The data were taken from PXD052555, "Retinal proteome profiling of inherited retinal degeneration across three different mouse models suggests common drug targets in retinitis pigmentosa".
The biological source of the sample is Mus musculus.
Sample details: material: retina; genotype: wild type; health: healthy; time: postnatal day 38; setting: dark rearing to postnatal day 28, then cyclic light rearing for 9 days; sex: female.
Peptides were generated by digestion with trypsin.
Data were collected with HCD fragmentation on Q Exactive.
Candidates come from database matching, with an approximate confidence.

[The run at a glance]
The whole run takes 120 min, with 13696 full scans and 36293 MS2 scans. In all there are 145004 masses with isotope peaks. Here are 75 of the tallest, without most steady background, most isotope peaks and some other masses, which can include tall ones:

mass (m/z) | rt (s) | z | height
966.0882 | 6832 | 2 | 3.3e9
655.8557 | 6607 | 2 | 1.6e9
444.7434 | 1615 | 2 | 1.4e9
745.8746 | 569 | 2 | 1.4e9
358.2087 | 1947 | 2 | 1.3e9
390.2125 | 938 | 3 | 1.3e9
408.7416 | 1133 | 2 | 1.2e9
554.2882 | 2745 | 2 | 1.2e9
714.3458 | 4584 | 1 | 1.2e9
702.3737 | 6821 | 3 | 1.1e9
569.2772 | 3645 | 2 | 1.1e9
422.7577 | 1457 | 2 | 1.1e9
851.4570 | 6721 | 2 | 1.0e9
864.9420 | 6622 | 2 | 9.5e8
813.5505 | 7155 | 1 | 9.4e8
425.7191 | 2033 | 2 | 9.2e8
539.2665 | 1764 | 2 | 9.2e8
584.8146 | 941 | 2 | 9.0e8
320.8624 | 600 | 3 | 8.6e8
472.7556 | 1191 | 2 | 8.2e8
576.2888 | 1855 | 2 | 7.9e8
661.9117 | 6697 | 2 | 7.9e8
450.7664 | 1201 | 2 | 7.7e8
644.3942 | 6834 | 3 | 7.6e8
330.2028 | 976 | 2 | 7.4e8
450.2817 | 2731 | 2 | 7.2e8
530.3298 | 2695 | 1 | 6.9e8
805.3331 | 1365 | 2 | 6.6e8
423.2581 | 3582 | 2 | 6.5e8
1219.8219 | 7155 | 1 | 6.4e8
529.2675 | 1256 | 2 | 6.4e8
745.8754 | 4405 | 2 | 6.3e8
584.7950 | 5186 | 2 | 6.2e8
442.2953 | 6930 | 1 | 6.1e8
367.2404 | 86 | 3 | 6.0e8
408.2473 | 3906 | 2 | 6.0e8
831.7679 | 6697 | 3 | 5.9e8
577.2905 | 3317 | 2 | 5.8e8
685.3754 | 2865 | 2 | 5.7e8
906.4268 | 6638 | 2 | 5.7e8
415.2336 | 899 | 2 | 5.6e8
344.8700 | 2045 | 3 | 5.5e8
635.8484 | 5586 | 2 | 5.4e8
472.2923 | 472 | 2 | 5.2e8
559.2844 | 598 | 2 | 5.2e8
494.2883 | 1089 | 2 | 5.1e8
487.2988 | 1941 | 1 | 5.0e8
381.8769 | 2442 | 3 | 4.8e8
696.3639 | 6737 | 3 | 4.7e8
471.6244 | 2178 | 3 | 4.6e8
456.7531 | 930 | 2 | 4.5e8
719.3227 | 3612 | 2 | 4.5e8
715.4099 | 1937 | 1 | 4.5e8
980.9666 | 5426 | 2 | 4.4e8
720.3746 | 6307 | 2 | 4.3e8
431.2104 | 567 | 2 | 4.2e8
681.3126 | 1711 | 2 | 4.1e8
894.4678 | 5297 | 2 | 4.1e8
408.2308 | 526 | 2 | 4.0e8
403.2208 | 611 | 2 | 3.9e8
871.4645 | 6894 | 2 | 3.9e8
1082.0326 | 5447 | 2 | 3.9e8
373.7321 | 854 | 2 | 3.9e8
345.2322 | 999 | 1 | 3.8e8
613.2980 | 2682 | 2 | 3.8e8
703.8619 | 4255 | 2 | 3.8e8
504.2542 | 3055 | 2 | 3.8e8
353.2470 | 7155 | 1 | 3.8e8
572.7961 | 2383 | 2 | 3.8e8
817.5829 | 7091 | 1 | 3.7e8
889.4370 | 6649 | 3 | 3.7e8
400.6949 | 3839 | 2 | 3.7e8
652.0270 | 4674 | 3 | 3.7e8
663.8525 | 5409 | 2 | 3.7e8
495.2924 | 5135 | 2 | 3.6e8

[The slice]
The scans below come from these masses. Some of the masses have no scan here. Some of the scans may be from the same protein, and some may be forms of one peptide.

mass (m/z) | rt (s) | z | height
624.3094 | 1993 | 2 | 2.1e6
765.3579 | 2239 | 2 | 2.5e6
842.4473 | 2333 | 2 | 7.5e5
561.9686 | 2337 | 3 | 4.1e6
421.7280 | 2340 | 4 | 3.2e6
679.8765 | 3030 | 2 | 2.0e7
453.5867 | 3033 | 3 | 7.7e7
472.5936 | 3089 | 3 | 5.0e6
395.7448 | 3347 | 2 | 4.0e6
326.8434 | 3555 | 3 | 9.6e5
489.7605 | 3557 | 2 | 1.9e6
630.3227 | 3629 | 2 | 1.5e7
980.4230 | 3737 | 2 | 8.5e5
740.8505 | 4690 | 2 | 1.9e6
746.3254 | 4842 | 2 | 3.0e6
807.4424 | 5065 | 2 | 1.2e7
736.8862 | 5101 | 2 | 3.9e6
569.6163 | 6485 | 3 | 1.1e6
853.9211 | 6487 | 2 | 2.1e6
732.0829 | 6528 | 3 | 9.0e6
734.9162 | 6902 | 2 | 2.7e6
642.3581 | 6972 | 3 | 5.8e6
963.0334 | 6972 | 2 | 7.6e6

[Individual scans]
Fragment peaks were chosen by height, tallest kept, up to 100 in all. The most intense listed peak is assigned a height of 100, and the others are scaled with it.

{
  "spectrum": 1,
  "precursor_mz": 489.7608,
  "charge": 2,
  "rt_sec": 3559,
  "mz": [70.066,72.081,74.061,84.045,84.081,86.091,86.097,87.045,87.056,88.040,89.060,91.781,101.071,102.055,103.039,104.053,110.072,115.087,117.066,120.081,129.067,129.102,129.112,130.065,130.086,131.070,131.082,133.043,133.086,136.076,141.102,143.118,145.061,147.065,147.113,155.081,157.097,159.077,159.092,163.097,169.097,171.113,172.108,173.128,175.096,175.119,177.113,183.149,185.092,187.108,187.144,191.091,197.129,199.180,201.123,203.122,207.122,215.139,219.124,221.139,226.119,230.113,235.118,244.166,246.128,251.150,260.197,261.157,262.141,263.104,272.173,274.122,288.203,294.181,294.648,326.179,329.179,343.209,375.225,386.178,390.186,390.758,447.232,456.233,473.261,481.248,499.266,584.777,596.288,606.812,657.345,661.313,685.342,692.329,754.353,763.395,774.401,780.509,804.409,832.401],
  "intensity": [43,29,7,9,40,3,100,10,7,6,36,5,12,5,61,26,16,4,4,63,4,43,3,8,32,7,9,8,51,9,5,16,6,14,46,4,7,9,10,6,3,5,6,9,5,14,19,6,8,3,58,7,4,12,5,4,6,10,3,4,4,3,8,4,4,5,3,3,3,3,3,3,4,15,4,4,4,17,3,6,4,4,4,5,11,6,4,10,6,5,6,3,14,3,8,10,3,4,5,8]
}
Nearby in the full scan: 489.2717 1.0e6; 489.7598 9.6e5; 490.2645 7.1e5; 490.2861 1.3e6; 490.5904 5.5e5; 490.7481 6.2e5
Fragment matches: y(1) +K at 147.113 | y(2) +F at 294.181 | y(5)²⁺ +RLW at 375.225 | b(3) +NDR at 386.178 | b(4) +L at 499.266 | b(5) +W at 685.342 | b(6) +F at 832.401 | y(1)-H2O at 129.102 | y(1)-NH3 at 130.086 | a(1) at 87.056 | a(5) at 657.345 | a(6) at 804.409 | p-NH3²⁺ at 481.248 | immonium K-NH3 at 84.081 | immonium L/I at 86.097 | immonium D at 88.040 | immonium F at 120.081 | immonium W at 159.092
ID: NDRLWFK (confident, 98%)
Protein: COP9 signalosome complex subunit 2 (Cops2, P61202)

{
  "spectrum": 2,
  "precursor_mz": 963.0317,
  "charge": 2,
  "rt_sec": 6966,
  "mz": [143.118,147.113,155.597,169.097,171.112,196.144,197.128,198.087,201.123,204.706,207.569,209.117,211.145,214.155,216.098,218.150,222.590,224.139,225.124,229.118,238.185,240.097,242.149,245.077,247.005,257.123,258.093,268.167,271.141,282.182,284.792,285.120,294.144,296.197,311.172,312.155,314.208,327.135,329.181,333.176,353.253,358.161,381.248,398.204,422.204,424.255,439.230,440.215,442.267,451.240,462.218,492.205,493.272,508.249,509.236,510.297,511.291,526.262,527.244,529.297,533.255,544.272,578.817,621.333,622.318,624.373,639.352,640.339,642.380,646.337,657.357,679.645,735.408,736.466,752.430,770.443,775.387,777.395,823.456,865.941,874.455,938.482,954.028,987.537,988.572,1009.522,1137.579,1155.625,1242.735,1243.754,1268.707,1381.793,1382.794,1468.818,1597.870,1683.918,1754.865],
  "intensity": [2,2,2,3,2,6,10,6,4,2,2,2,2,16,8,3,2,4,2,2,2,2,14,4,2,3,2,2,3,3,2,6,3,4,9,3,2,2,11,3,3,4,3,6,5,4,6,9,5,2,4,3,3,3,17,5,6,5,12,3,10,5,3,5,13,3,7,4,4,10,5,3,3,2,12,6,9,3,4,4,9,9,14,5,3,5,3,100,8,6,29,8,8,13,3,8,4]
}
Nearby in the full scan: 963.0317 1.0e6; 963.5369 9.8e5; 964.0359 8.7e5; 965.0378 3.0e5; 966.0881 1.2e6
Fragment matches: y(1) +K at 147.113 | y(2) +A at 218.150 | y(3) +D at 333.176 | y(4) +E at 462.218 | y(5) +A at 533.255 | y(6) +L at 646.337 | y(7) +E at 775.387 | y(8) +V at 874.455 | y(9) +I at 987.537 | y(11) +PA at 1155.625 | y(12) +L at 1268.707 | y(13) +L at 1381.793 | y(14) +S at 1468.818 | y(16) +SQ at 1683.918 | b(2) +QL at 242.149 | b(3) +S at 329.181 | b(5) +QS at 544.272 | b(6) +L at 657.357 | b(7) +L at 770.443 | y(2)-NH3 at 201.123 | b(2)-H2O at 224.139 | b(2)-NH3 at 225.124 | b(3)-H2O at 311.172 | b(3)-NH3 at 312.155 | b(4)-H2O at 439.230 | b(4)-NH3 at 440.215 | b(5)-H2O at 526.262 | b(5)-NH3 at 527.244 | b(6)-H2O at 639.352 | b(7)-H2O at 752.430 | a(2) at 214.155 | p-H2O²⁺ at 954.028 | internal PA at 169.097 | internal SQ-H2O at 198.087 | internal LP at 211.145 | internal SQ at 216.098 | internal VE at 229.118 | internal ED at 245.077 | internal LPA at 282.182 | internal SLL-H2O at 296.197 | internal SLL at 314.208 | internal PAIV at 381.248 | internal QSLL at 442.267 | y(13) M+1 at 1382.794
ID: QLSQSLLPAIVELAEDAK (confident, 99%)
Protein: Serine/threonine-protein phosphatase 2A 65 kDa regulatory subunit A alpha isoform (Ppp2r1a, Q76MZ3) (or a close relative)

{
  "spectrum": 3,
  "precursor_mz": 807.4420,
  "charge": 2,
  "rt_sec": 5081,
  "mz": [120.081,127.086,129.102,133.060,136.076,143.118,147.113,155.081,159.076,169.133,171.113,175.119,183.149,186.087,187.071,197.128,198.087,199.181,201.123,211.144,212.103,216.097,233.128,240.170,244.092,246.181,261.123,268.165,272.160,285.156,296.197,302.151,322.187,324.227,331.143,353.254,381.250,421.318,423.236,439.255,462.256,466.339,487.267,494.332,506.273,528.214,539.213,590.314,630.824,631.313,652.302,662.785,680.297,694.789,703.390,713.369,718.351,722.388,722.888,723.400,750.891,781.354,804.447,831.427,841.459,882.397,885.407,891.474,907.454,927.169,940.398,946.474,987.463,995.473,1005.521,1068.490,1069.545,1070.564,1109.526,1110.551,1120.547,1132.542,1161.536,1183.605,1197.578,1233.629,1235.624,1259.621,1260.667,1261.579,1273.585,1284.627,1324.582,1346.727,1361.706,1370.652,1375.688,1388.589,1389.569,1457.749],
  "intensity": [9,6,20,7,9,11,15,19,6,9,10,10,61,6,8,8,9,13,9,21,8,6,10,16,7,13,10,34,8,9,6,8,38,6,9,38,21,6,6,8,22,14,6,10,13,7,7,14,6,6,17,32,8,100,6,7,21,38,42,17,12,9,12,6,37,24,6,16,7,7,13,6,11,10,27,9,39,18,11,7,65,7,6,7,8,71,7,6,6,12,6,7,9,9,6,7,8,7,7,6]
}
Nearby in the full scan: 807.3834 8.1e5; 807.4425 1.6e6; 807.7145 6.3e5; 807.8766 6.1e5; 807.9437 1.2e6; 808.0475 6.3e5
Fragment matches: y(1) +K at 147.113 | y(2) +V at 246.181 | y(4) +SE at 462.256 | y(5) +Q at 590.314 | y(6) +L at 703.390 | y(7) +T at 804.447 | y(8) +S at 891.474 | y(9) +N at 1005.521 | y(10) +D at 1120.547 | y(11) +L at 1233.629 | y(12) +I at 1346.727 | y(13)²⁺ +P at 722.388 | y(14)²⁺ +G at 750.891 | b(2) +IG at 171.113 | b(3) +P at 268.165 | b(4) +I at 381.250 | b(5) +L at 494.332 | b(7) +DN at 723.400 | y(1)-H2O at 129.102 | a(2) at 143.118 | a(3) at 240.170 | a(4) at 353.254 | a(5) at 466.339 | internal PIL at 324.227 | internal PILD at 439.255 | y(13)²⁺ M+1 at 722.888
ID: IGPILDNSTLQSEVK (confident, 99%)
Protein: Serine/threonine-protein phosphatase 2A 65 kDa regulatory subunit A alpha isoform (Ppp2r1a, Q76MZ3)

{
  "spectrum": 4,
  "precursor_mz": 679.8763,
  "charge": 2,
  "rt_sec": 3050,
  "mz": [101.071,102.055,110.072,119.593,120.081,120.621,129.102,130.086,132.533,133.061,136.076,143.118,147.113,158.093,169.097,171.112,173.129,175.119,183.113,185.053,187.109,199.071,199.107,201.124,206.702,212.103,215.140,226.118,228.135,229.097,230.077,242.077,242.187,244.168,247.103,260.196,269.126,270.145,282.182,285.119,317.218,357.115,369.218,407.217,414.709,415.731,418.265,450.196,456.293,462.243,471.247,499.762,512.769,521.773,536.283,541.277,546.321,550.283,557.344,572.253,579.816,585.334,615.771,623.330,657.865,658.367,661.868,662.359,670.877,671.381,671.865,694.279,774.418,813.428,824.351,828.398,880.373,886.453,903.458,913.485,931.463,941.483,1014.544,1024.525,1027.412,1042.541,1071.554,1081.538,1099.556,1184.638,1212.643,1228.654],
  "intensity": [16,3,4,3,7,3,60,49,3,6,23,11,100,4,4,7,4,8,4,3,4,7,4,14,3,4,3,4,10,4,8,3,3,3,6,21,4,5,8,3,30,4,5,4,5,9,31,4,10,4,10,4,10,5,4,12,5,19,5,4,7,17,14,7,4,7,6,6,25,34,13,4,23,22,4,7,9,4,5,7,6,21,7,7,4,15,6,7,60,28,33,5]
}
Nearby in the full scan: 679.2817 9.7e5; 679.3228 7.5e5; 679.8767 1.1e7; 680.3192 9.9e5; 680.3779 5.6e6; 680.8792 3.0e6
Fragment matches: y(1) +K at 147.113 | y(2) +I at 260.196 | y(3) +G at 317.218 | y(4) +T at 418.265 | y(5) +Q at 546.321 | y(7) +PM at 774.418 | y(8) +E at 903.458 | y(10)²⁺ +VR at 579.816 | y(11)²⁺ +S at 623.330 | b(2) +IS at 201.124 | b(4) +VR at 456.293 | b(5) +E at 585.334 | b(7) +PM at 813.428 | b(7)²⁺ at 407.217 | b(8) +Q at 941.483 | b(8)²⁺ at 471.247 | b(9) +T at 1042.541 | b(9)²⁺ at 521.773 | b(10) +G at 1099.556 | b(10)²⁺ at 550.283 | b(11) +I at 1212.643 | y(1)-H2O at 129.102 | y(1)-NH3 at 130.086 | y(2)-H2O at 242.187 | b(2)-H2O at 183.113 | b(3)-H2O at 282.182 | b(8)-H2O²⁺ at 462.243 | b(9)-H2O at 1024.525 | b(9)-H2O²⁺ at 512.769 | b(10)-H2O at 1081.538 | b(10)-H2O²⁺ at 541.277 | a(2) at 173.129 | a(5) at 557.344 | a(8) at 913.485 | a(9) at 1014.544 | a(10) at 1071.554 | a(11) at 1184.638 | p-H2O²⁺ at 670.877 | internal GI-CO at 143.118 | internal SV-H2O at 169.097 | internal GI at 171.112 | internal SV at 187.109 | immonium Q at 101.071 | immonium E at 102.055 | p-H2O²⁺ M+1 at 671.381
ID: ISVREPMQTGIK (confident, 99%)
Protein: ATP synthase F(1) complex subunit alpha, mitochondrial (Atp5f1a, Q03265)

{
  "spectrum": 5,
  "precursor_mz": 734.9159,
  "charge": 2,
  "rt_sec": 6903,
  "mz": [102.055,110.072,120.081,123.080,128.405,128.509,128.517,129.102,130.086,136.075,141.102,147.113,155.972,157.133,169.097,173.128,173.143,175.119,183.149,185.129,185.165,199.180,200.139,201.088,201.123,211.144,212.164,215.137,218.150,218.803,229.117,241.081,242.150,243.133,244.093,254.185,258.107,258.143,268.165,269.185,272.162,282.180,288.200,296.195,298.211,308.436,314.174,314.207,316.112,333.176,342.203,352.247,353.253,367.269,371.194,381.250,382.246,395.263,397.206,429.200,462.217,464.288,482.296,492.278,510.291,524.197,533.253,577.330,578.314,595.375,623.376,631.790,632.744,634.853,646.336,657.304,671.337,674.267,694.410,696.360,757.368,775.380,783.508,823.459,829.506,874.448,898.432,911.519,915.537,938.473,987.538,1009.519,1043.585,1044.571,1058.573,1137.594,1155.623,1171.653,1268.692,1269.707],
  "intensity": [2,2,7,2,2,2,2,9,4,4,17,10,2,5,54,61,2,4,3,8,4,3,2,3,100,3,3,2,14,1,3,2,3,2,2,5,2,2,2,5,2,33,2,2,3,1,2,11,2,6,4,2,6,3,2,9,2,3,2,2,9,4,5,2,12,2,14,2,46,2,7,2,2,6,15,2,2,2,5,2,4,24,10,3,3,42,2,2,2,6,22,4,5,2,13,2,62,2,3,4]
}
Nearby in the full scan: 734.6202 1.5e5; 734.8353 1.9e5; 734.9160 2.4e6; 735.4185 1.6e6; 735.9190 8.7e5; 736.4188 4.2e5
Relative to scan 2, the neutral mass is about 456.23 Da lighter. Shared peaks include that scan's y(4), y(5), y(6), y(7), y(8), y(9), y(11) and y(12). Moved by the same mass: that scan's b(6) to 201.123 (b(2) here), b(7) to 314.207 (b(3) here).
Fragment matches: y(1) +K at 147.113 | y(2) +A at 218.150 | y(3) +D at 333.176 | y(4) +E at 462.217 | y(5) +A at 533.253 | y(6) +L at 646.336 | y(7) +E at 775.380 | y(8) +V at 874.448 | y(9) +I at 987.538 | y(10) +A at 1058.573 | y(11) +P at 1155.623 | y(11)²⁺ at 578.314 | y(12) +L at 1268.692 | y(12)²⁺ at 634.853 | b(2) +SL at 201.123 | b(3) +L at 314.207 | b(5) +PA at 482.296 | b(6) +I at 595.375 | y(1)-H2O at 129.102 | y(1)-NH3 at 130.086 | y(2)-H2O at 200.139 | y(7)-H2O at 757.368 | b(3)-H2O at 296.195 | b(5)-H2O at 464.288 | a(2) at 173.128 | internal PA-CO at 141.102 | internal AI-CO at 157.133 | internal PA at 169.097 | internal LP-CO at 183.149 | internal AI at 185.129 | internal AE at 201.088 | internal LP at 211.144 | internal EL-CO at 215.137 | internal VE at 229.117 | internal EL at 243.133 | internal LPA at 282.180 | internal AED at 316.112 | internal IVE at 342.203 | internal PAIV at 381.250 | internal LLPA at 395.263 | internal LAED at 429.200 | internal PAIVE at 510.291 | internal PAIVEL at 623.376 | immonium E at 102.055
ID: SLLPAIVELAEDAK (confident, 99%)
Protein: Serine/threonine-protein phosphatase 2A 65 kDa regulatory subunit A alpha isoform (Ppp2r1a, Q76MZ3) (or a close relative)

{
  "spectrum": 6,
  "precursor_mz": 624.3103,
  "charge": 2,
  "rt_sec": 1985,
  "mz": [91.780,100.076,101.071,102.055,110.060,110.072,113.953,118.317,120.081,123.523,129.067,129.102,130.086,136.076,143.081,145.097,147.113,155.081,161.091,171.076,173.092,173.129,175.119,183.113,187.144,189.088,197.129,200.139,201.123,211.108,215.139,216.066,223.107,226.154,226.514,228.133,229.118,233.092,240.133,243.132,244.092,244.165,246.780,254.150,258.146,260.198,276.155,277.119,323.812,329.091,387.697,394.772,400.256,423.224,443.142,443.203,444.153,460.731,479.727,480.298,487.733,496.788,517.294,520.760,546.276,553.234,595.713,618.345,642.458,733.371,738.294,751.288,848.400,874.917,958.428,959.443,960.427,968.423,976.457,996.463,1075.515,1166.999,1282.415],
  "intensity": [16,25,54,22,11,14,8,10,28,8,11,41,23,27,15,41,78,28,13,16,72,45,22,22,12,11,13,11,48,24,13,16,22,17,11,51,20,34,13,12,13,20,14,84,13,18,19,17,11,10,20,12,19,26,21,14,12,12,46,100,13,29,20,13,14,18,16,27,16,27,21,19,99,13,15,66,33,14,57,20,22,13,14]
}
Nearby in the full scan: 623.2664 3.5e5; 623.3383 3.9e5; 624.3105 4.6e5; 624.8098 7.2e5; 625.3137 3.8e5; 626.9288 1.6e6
Fragment matches: y(1) +K at 147.113 | y(2) +L at 260.198 | y(4) +EQ at 517.294 | y(5) +T at 618.345 | y(6) +D at 733.371 | y(7) +D at 848.400 | y(8) +Q at 976.457 | y(9) +V at 1075.515 | b(2) +AT at 173.092 | y(1)-H2O at 129.102 | y(1)-NH3 at 130.086 | y(8)-NH3 at 959.443 | y(8)-H2O²⁺ at 479.727 | b(2)-H2O at 155.081 | b(3)-H2O at 254.150 | a(2) at 145.097 | a(3) at 244.165 | immonium Q at 101.071 | immonium E at 102.055
ID: ATVQDDTEQLK (confident, 99%)
Protein: Activity-dependent neuroprotector homeobox protein (Adnp, Q9Z103)

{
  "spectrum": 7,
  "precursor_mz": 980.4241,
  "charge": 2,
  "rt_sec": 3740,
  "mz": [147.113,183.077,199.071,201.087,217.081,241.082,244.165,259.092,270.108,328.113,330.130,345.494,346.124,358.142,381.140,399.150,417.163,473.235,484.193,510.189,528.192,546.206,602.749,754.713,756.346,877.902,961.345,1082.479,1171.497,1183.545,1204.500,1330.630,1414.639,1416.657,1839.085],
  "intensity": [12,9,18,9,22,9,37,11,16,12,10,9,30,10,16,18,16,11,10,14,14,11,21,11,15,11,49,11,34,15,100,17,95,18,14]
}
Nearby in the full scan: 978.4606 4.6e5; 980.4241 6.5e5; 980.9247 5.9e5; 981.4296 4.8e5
Fragment matches: y(1) +K at 147.113 | y(2) +P at 244.165 | y(10) at 1204.500 | y(10)²⁺ at 602.749 | y(12) +PL at 1414.639 | b(2) +EA at 201.087 | b(4) +SE at 417.163 | b(5) +E at 546.206 | b(7) +PL at 756.346 | b(2)-H2O at 183.077 | b(3)-H2O at 270.108 | b(4)-H2O at 399.150 | b(5)-H2O at 528.192 | internal SE-H2O at 199.071 | internal SE at 217.081 | internal EE-H2O at 241.082 | internal EE at 259.092 | internal SEE-H2O at 328.113 | internal SEE at 346.124 | internal PME at 358.142
ID: EASEEPLPMETEEEDPK (fairly confident, 90%)
Protein: Transcription elongation regulator 1 (Tcerg1, Q8CGF7)

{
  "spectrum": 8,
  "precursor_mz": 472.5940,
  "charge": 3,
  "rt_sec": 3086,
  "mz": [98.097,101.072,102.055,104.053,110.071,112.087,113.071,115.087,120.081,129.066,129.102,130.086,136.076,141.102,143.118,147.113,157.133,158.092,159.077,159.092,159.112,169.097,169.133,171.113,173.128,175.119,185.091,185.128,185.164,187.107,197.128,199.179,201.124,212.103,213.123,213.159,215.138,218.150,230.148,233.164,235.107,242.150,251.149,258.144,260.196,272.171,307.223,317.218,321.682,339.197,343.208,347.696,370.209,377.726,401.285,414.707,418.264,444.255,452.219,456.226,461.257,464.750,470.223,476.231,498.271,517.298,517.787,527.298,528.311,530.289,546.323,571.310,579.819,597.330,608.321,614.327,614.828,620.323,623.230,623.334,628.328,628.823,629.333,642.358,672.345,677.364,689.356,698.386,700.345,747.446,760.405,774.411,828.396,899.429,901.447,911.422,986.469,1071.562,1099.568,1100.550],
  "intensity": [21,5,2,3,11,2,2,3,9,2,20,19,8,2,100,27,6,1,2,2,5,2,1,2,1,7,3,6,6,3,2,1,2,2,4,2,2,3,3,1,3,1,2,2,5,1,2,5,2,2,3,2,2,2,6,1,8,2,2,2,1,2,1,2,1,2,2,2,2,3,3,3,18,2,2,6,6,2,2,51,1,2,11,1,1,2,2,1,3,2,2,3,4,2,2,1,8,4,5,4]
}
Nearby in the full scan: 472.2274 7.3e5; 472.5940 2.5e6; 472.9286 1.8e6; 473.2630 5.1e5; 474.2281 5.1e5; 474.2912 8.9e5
Relative to scan 4, this peptide measures about 57.02 Da heavier. The peaks in common include scan 4's y(1), y(2), y(3), y(4), y(5), y(7), y(10)²⁺ and y(11)²⁺. Shifted by that mass: scan 4's b(2) to 258.144, b(5) to 642.358.
Fragment matches: y(1) +K at 147.113 | y(2) +I at 260.196 | y(3) +G at 317.218 | y(3)²⁺ at 159.112 | y(4) +T at 418.264 | y(5) +Q at 546.323 | y(6) +M at 677.364 | y(7) +P at 774.411 | y(9)²⁺ +RE at 530.289 | y(10)²⁺ +V at 579.819 | y(11)²⁺ +S at 623.334 | b(1) +[Carbamidomethyl]-I at 171.113 | b(2) +S at 258.144 | b(5) +VRE at 642.358 | b(5)²⁺ at 321.682 | b(6)²⁺ +P at 370.209 | y(1)-H2O at 129.102 | y(1)-NH3 at 130.086 | y(4)-NH3²⁺ at 201.124 | y(5)-H2O at 528.311 | y(10)-NH3²⁺ at 571.310 | y(11)-H2O²⁺ at 614.327 | a(1) at 143.118 | a(2) at 230.148 | internal TG at 159.077 | internal SV-H2O at 169.097 | internal SV at 187.107 | internal SVR at 343.208 | immonium Q at 101.072 | immonium E at 102.055 | immonium M at 104.053 | immonium R-NH3 at 112.087 | y(11)-H2O²⁺ M+1 at 614.828
ID: [Carbamidomethyl]-ISVREPMQTGIK (fairly confident, 85%)
Protein: ATP synthase F(1) complex subunit alpha, mitochondrial (Atp5f1a, Q03265)

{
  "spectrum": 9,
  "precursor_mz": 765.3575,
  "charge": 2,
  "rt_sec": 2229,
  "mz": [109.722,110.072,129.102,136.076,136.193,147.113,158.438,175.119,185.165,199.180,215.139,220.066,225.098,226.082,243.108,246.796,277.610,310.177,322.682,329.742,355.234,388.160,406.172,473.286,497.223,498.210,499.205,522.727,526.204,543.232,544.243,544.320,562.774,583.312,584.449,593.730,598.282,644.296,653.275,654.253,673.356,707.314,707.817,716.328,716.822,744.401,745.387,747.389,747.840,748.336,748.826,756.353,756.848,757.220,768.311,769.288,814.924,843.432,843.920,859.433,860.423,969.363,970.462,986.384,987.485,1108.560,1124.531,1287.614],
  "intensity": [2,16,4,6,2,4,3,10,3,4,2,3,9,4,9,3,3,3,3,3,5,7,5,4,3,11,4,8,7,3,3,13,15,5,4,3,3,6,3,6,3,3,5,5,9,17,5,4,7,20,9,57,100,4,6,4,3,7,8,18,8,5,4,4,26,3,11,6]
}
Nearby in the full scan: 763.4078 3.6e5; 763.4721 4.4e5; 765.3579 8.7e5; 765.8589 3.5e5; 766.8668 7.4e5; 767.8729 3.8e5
Fragment matches: y(1) +R at 175.119 | y(4) +AIN at 473.286 | y(5) +A at 544.320 | y(6) +E at 673.356 | y(7) +A at 744.401 | y(8) +D at 859.433 | y(9) +Q at 987.485 | y(10) +H at 1124.531 | y(10)²⁺ at 562.774 | y(11) +Y at 1287.614 | y(11)²⁺ at 644.296 | b(2) +QN at 243.108 | b(3) +Y at 406.172 | b(4) +H at 543.232 | b(8) at 986.384 | y(9)-NH3 at 970.462 | b(2)-H2O at 225.098 | b(2)-NH3 at 226.082 | b(3)-H2O at 388.160 | b(4)-NH3 at 526.204 | b(5)-H2O at 653.275 | b(5)-NH3 at 654.253 | b(6)-H2O at 768.311 | b(6)-NH3 at 769.288 | b(8)-NH3 at 969.363 | p-H2O²⁺ at 756.353 | p-NH3²⁺ at 756.848 | immonium H at 110.072 | immonium Y at 136.076
ID: QNYHQDAEAAINR (confident, 99%)
Protein: Ferritin heavy chain (Fth1, P09528)

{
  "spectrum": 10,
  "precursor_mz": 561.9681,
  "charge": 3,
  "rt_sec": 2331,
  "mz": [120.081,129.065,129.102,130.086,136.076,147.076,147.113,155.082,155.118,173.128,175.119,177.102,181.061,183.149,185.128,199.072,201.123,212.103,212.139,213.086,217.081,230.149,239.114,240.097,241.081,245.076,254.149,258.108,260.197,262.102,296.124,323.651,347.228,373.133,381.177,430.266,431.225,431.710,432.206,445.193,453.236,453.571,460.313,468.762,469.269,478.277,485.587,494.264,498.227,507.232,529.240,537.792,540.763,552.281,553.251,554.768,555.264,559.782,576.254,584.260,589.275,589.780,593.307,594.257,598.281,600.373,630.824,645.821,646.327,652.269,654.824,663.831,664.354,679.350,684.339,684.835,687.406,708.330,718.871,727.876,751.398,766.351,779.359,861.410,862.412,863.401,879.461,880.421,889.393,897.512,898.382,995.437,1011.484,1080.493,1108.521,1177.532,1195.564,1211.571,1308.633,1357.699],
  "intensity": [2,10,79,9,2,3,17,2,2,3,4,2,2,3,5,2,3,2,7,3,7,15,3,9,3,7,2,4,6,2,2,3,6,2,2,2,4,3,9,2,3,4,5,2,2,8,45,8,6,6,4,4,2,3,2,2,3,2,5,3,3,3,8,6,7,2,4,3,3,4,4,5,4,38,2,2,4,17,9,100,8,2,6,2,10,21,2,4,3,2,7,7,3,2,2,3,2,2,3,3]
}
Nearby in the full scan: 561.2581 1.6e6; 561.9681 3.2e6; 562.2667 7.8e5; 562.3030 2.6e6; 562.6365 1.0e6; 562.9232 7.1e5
Fragment matches: y(1) +K at 147.113 | y(2) +L at 260.197 | y(3) +S at 347.228 | y(4) +I at 460.313 | y(9)²⁺ at 537.792 | y(11)²⁺ +GE at 630.824 | y(12) +P at 1357.699 | y(12)²⁺ at 679.350 | y(12)³⁺ at 453.236 | y(13)²⁺ +P at 727.876 | y(13)³⁺ at 485.587 | b(2) +TK at 230.149 | y(1)-H2O at 129.102 | y(1)-NH3 at 130.086 | y(10)-H2O²⁺ at 593.307 | y(13)-H2O²⁺ at 718.871 | b(2)-H2O at 212.139 | internal PPGE at 381.177 | y(12)³⁺ M+1 at 453.571
ID: TKPPGEEREAEISLK (confident, 99%)
Protein: PC4 and SFRS1-interacting protein (Psip1, Q99JF8)
Likely co-fragmented peptide: DEQSAVSM[Oxidation]LK/2 at m/z 562.27, with b(2) at 245.076 | b(3) at 373.133 | y(4) at 494.264 | y(7) at 751.398 | y(8) at 879.461

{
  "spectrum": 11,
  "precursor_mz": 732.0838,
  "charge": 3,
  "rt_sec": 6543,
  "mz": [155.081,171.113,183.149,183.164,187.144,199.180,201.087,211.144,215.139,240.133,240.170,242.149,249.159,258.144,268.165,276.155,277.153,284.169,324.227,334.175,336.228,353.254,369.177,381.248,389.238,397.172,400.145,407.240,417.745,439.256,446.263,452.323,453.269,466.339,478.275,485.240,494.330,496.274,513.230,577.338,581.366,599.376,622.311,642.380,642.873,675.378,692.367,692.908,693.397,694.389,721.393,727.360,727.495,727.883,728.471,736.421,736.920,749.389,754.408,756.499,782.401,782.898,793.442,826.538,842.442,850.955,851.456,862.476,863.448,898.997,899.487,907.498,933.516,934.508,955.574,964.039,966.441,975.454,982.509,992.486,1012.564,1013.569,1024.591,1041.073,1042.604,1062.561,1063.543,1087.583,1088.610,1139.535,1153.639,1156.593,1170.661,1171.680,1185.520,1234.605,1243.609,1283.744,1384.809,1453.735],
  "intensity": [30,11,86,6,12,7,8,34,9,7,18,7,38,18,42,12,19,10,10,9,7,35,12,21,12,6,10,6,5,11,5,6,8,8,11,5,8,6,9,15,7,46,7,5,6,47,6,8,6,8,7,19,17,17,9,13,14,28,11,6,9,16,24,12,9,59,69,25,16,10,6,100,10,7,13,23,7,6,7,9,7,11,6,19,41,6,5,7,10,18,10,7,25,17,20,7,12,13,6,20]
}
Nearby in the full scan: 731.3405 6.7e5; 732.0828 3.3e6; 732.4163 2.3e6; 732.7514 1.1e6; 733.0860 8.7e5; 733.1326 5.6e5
Against scan 3, the neutral mass is about 580.36 Da heavier. The peaks in common include scan 3's b(2), b(3), b(4) and b(5). Moved by the same mass: scan 3's y(2) to 826.538 (y(7) here), y(4) to 1042.604 (y(9) here), y(5) to 1170.661 (y(10) here), y(6) to 1283.744 (y(11) here), y(7) to 1384.809 (y(12) here).
Fragment matches: y(2) +EK at 276.155 | y(3) +L at 389.238 | y(5) +PI at 599.376 | y(7) +VK at 826.538 | y(8) +E at 955.574 | y(9) +S at 1042.604 | y(10) +Q at 1170.661 | y(11) +L at 1283.744 | y(11)²⁺ at 642.380 | y(12) +T at 1384.809 | y(12)²⁺ at 692.908 | y(13)²⁺ +S at 736.421 | y(14)²⁺ +N at 793.442 | y(15)²⁺ +D at 850.955 | y(16)²⁺ +L at 907.498 | y(17)²⁺ +I at 964.039 | y(18)²⁺ +P at 1012.564 | y(18)³⁺ at 675.378 | y(19)²⁺ +G at 1041.073 | y(19)³⁺ at 694.389 | b(2) +IG at 171.113 | b(3) +P at 268.165 | b(4) +I at 381.248 | b(5) +L at 494.330 | y(2)-H2O at 258.144 | y(5)-H2O at 581.366 | y(10)-NH3 at 1153.639 | y(15)-NH3²⁺ at 842.442 | a(3) at 240.170 | a(4) at 353.254 | a(5) at 466.339 | internal PIL at 324.227 | internal PILD at 439.256 | internal KPIL at 452.323 | internal PILE at 453.269 | y(13)²⁺ M+1 at 736.920 | y(15)²⁺ M+1 at 851.456
ID: IGPILDNSTLQSEVKPILEK (confident, 99%)
Protein: Serine/threonine-protein phosphatase 2A 65 kDa regulatory subunit A alpha isoform (Ppp2r1a, Q76MZ3)

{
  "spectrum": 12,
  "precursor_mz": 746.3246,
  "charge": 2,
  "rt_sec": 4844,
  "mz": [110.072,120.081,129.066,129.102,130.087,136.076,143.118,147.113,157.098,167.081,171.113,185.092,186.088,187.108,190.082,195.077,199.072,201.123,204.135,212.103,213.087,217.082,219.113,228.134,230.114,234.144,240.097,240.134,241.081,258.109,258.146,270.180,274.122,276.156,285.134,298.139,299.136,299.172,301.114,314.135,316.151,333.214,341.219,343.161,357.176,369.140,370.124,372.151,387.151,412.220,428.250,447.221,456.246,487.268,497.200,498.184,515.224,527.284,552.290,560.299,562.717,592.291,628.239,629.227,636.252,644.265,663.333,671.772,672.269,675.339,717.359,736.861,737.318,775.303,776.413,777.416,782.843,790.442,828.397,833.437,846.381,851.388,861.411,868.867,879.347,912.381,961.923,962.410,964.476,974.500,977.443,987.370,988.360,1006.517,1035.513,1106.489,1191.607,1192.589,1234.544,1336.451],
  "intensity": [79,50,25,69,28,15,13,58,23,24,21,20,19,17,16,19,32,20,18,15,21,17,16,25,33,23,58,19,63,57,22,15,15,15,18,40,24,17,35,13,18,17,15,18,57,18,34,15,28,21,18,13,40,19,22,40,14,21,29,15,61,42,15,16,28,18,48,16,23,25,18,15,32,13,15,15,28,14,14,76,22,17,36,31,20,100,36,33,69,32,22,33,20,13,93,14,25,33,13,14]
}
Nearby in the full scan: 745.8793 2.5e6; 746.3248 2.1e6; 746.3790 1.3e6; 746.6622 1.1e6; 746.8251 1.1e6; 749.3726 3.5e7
Fragment matches: y(4) at 487.268 | y(6) +TE at 717.359 | y(8) +ME at 977.443 | y(10) +EQ at 1234.544 | b(2) +QE at 258.109 | b(3) +E at 387.151 | b(6) +QME at 775.303 | y(7)-H2O at 828.397 | b(2)-H2O at 240.097 | b(2)-NH3 at 241.081 | b(3)-H2O at 369.140 | b(3)-NH3 at 370.124 | b(4)-H2O at 497.200 | b(4)-NH3 at 498.184 | b(5)-H2O at 628.239 | b(5)-NH3 at 629.227 | b(8)-H2O at 987.370 | b(8)-NH3 at 988.360 | b(9)-H2O²⁺ at 562.717 | b(10)-H2O²⁺ at 636.252 | b(11)-H2O²⁺ at 671.772 | b(11)-NH3²⁺ at 672.269 | a(2) at 230.114 | p-H2O²⁺ at 737.318 | internal TEHF at 515.224 | immonium H at 110.072 | immonium F at 120.081
ID: QEEQMETEHFAL (fairly confident, 90%)
Protein: a variant or close relative of PC4 and SFRS1-interacting protein (Psip1, Q99JF8)
Likely co-fragmented peptide: ADIGVAMGIAGSDVSK/2 at m/z 745.88, with y(1) at 147.113 | y(2) at 234.144 | y(3) at 333.214 | b(4) at 357.176 | b(5) at 456.246 | b(6) at 527.284 | y(6) at 592.291 | y(7) at 663.333 | y(8) at 776.413 | y(9) at 833.437 | y(10) at 964.476 | y(11) at 1035.513 | y(13) at 1191.607

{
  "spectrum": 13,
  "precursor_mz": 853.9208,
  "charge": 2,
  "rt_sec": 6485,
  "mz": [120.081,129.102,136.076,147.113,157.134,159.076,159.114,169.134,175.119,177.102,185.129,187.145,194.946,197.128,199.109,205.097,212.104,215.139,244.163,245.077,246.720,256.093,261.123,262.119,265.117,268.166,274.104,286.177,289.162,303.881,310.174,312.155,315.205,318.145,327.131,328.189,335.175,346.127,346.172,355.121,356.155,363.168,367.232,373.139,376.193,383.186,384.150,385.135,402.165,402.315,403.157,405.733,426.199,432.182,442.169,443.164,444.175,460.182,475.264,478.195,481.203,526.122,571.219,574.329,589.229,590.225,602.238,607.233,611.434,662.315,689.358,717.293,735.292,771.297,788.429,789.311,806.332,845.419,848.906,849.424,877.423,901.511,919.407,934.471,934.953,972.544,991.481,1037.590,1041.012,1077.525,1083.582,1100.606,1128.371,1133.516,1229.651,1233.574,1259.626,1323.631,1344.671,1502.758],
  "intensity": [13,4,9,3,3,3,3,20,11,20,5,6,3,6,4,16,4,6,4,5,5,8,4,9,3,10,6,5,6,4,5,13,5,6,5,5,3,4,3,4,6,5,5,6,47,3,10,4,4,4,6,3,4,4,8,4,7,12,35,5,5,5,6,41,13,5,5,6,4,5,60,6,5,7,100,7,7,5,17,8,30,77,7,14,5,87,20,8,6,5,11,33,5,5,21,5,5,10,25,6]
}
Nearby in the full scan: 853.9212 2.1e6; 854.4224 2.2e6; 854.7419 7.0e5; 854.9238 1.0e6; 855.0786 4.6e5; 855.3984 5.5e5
Fragment matches: y(1) +R at 175.119 | y(2) +N at 289.162 | y(3) +S at 376.193 | y(4) +V at 475.264 | y(5) +V at 574.329 | y(6) +D at 689.358 | y(7) +V at 788.429 | y(8) +I at 901.511 | y(9) +A at 972.544 | y(10) +Q at 1100.606 | y(11) +E at 1229.651 | y(12) +D at 1344.671 | y(14) +GT at 1502.758 | b(2) +GF at 205.097 | b(3) +G at 262.119 | b(4) +T at 363.168 | b(5) +D at 478.195 | b(6) +E at 607.233 | b(7) +Q at 735.292 | b(8) +A at 806.332 | b(9) +I at 919.407 | b(11) +VD at 1133.516 | y(10)-NH3 at 1083.582 | b(5)-H2O at 460.182 | b(6)-H2O at 589.229 | b(7)-H2O at 717.293 | b(8)-NH3 at 789.311 | a(2) at 177.102 | p-NH3²⁺ at 845.419 | internal AI-CO at 157.134 | internal GT at 159.076 | internal AI at 185.129 | internal DE at 245.077 | internal GTD-H2O at 256.093 | internal VVS-H2O at 268.166 | internal GTD at 274.104 | internal VVS at 286.177 | internal IVD at 328.189 | internal TDE at 346.127 | internal DEQ at 373.139 | internal DEQA at 444.175 | immonium F at 120.081
ID: GFGTDEQAIVDVVSNR (confident, 99%)
Protein: Annexin A7 (Anxa7, Q07076)

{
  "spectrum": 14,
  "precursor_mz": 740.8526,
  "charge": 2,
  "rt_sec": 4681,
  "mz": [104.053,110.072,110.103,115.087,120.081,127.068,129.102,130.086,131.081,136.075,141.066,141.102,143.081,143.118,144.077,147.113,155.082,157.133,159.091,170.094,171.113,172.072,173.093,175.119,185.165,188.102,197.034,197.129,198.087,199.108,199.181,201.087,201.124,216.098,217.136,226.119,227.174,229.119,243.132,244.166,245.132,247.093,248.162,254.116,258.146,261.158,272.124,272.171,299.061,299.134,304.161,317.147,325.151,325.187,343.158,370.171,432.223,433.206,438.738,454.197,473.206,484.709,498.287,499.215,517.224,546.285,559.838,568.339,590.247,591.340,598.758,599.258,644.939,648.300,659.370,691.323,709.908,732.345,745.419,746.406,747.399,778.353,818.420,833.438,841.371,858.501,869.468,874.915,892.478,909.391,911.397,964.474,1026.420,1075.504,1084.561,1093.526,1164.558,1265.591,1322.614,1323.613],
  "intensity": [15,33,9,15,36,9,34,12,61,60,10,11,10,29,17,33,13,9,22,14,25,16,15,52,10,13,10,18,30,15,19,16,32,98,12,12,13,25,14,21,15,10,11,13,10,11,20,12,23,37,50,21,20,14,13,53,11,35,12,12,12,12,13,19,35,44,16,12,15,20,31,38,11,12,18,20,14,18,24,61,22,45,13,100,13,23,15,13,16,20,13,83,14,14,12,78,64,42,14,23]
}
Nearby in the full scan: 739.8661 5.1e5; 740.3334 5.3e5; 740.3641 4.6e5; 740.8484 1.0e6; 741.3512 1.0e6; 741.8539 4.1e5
Fragment matches: y(1) +R at 175.119 | y(2) +E at 304.161 | y(3) +E at 433.206 | y(4) +L at 546.285 | y(5) +I at 659.370 | y(6) +S at 746.406 | y(7) +S at 833.438 | y(8) +M at 964.474 | y(9) +E at 1093.526 | y(10) +A at 1164.558 | y(11) +T at 1265.591 | y(12) +G at 1322.614 | b(2) +[Carbamidomethyl]-TG at 216.098 | b(3) +T at 317.147 | b(5) +AE at 517.224 | y(9)-H2O at 1075.504 | b(2)-H2O at 198.087 | b(3)-H2O at 299.134 | b(4)-H2O at 370.171 | b(5)-H2O at 499.215 | a(1) at 131.081 | a(2) at 188.102 | p-NH3²⁺ at 732.345 | internal TA-H2O at 155.082 | internal TA at 173.093 | internal IL-CO at 199.181 | internal AE at 201.087 | internal SI at 201.124 | internal IL at 227.174 | internal LE at 243.132 | immonium M at 104.053
ID: [Carbamidomethyl]-TGTAEMSSILEER (fairly confident, 90%)
Protein: ATP synthase F(1) complex subunit alpha, mitochondrial (Atp5f1a, Q03265)

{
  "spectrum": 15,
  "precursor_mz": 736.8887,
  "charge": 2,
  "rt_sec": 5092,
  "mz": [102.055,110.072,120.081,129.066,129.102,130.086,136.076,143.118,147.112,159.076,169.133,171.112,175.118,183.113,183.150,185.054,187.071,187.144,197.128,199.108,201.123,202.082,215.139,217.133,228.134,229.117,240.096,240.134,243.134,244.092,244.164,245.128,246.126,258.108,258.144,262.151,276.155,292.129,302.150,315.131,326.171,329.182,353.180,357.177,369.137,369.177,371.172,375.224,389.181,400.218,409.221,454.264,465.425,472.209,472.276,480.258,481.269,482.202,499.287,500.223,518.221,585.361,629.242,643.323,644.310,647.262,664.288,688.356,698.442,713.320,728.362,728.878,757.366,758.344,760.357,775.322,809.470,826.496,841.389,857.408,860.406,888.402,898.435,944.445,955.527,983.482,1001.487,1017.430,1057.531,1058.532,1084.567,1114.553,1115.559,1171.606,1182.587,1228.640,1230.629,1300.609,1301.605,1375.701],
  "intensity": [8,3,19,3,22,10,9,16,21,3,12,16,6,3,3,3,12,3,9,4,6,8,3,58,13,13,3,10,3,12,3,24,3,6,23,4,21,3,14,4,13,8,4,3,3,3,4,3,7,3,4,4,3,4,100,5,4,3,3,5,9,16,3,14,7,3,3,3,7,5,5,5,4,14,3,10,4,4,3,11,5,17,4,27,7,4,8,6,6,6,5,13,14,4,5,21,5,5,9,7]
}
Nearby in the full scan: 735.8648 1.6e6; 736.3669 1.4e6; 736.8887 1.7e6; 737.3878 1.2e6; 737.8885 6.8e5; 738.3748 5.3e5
Fragment matches: -
ID: no peptide assigned

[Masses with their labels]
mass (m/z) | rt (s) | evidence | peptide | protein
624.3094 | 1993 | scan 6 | ATVQDDTEQLK | Adnp
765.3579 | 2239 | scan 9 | QNYHQDAEAAINR | Fth1
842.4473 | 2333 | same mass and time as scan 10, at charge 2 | TKPPGEEREAEISLK | Psip1
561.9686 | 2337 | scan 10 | TKPPGEEREAEISLK | Psip1
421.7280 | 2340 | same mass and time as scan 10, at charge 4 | TKPPGEEREAEISLK | Psip1
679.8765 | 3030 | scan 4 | ISVREPMQTGIK | Atp5f1a
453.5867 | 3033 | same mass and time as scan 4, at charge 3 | ISVREPMQTGIK | Atp5f1a
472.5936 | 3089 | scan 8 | [Carbamidomethyl]-ISVREPMQTGIK | Atp5f1a
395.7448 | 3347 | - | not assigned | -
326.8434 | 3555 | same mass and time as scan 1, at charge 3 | NDRLWFK | Cops2
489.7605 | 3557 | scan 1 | NDRLWFK | Cops2
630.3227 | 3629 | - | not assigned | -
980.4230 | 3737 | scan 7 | EASEEPLPMETEEEDPK | Tcerg1
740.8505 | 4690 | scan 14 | [Carbamidomethyl]-TGTAEMSSILEER | Atp5f1a
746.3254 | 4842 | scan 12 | QEEQMETEHFAL | a variant or close relative of Psip1
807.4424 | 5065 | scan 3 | IGPILDNSTLQSEVK | Ppp2r1a
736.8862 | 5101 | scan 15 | not assigned | -
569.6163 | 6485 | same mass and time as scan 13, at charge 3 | GFGTDEQAIVDVVSNR | Anxa7
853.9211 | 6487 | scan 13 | GFGTDEQAIVDVVSNR | Anxa7
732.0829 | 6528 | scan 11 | IGPILDNSTLQSEVKPILEK | Ppp2r1a
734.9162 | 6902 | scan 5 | SLLPAIVELAEDAK | Ppp2r1a (or a close relative)
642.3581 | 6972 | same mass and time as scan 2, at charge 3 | QLSQSLLPAIVELAEDAK | Ppp2r1a (or a close relative)
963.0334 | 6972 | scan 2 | QLSQSLLPAIVELAEDAK | Ppp2r1a (or a close relative)

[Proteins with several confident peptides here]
- Scans 2, 3, 5 and 11: 4 peptides of Serine/threonine-protein phosphatase 2A 65 kDa regulatory subunit A alpha isoform (Ppp2r1a, Q76MZ3). These scans cover residues 399-416 and 547-566 of its 589 residues. 2 of the peptides could also come from a close relative.
- Scans 4, 8 and 14: 2 peptides of ATP synthase F(1) complex subunit alpha, mitochondrial (Atp5f1a, Q03265). These scans cover residues 46-58 and 183-194 of its 553 residues.
- Scans 10 and 12: 2 peptides of PC4 and SFRS1-interacting protein (Psip1, Q99JF8) or of its close relatives.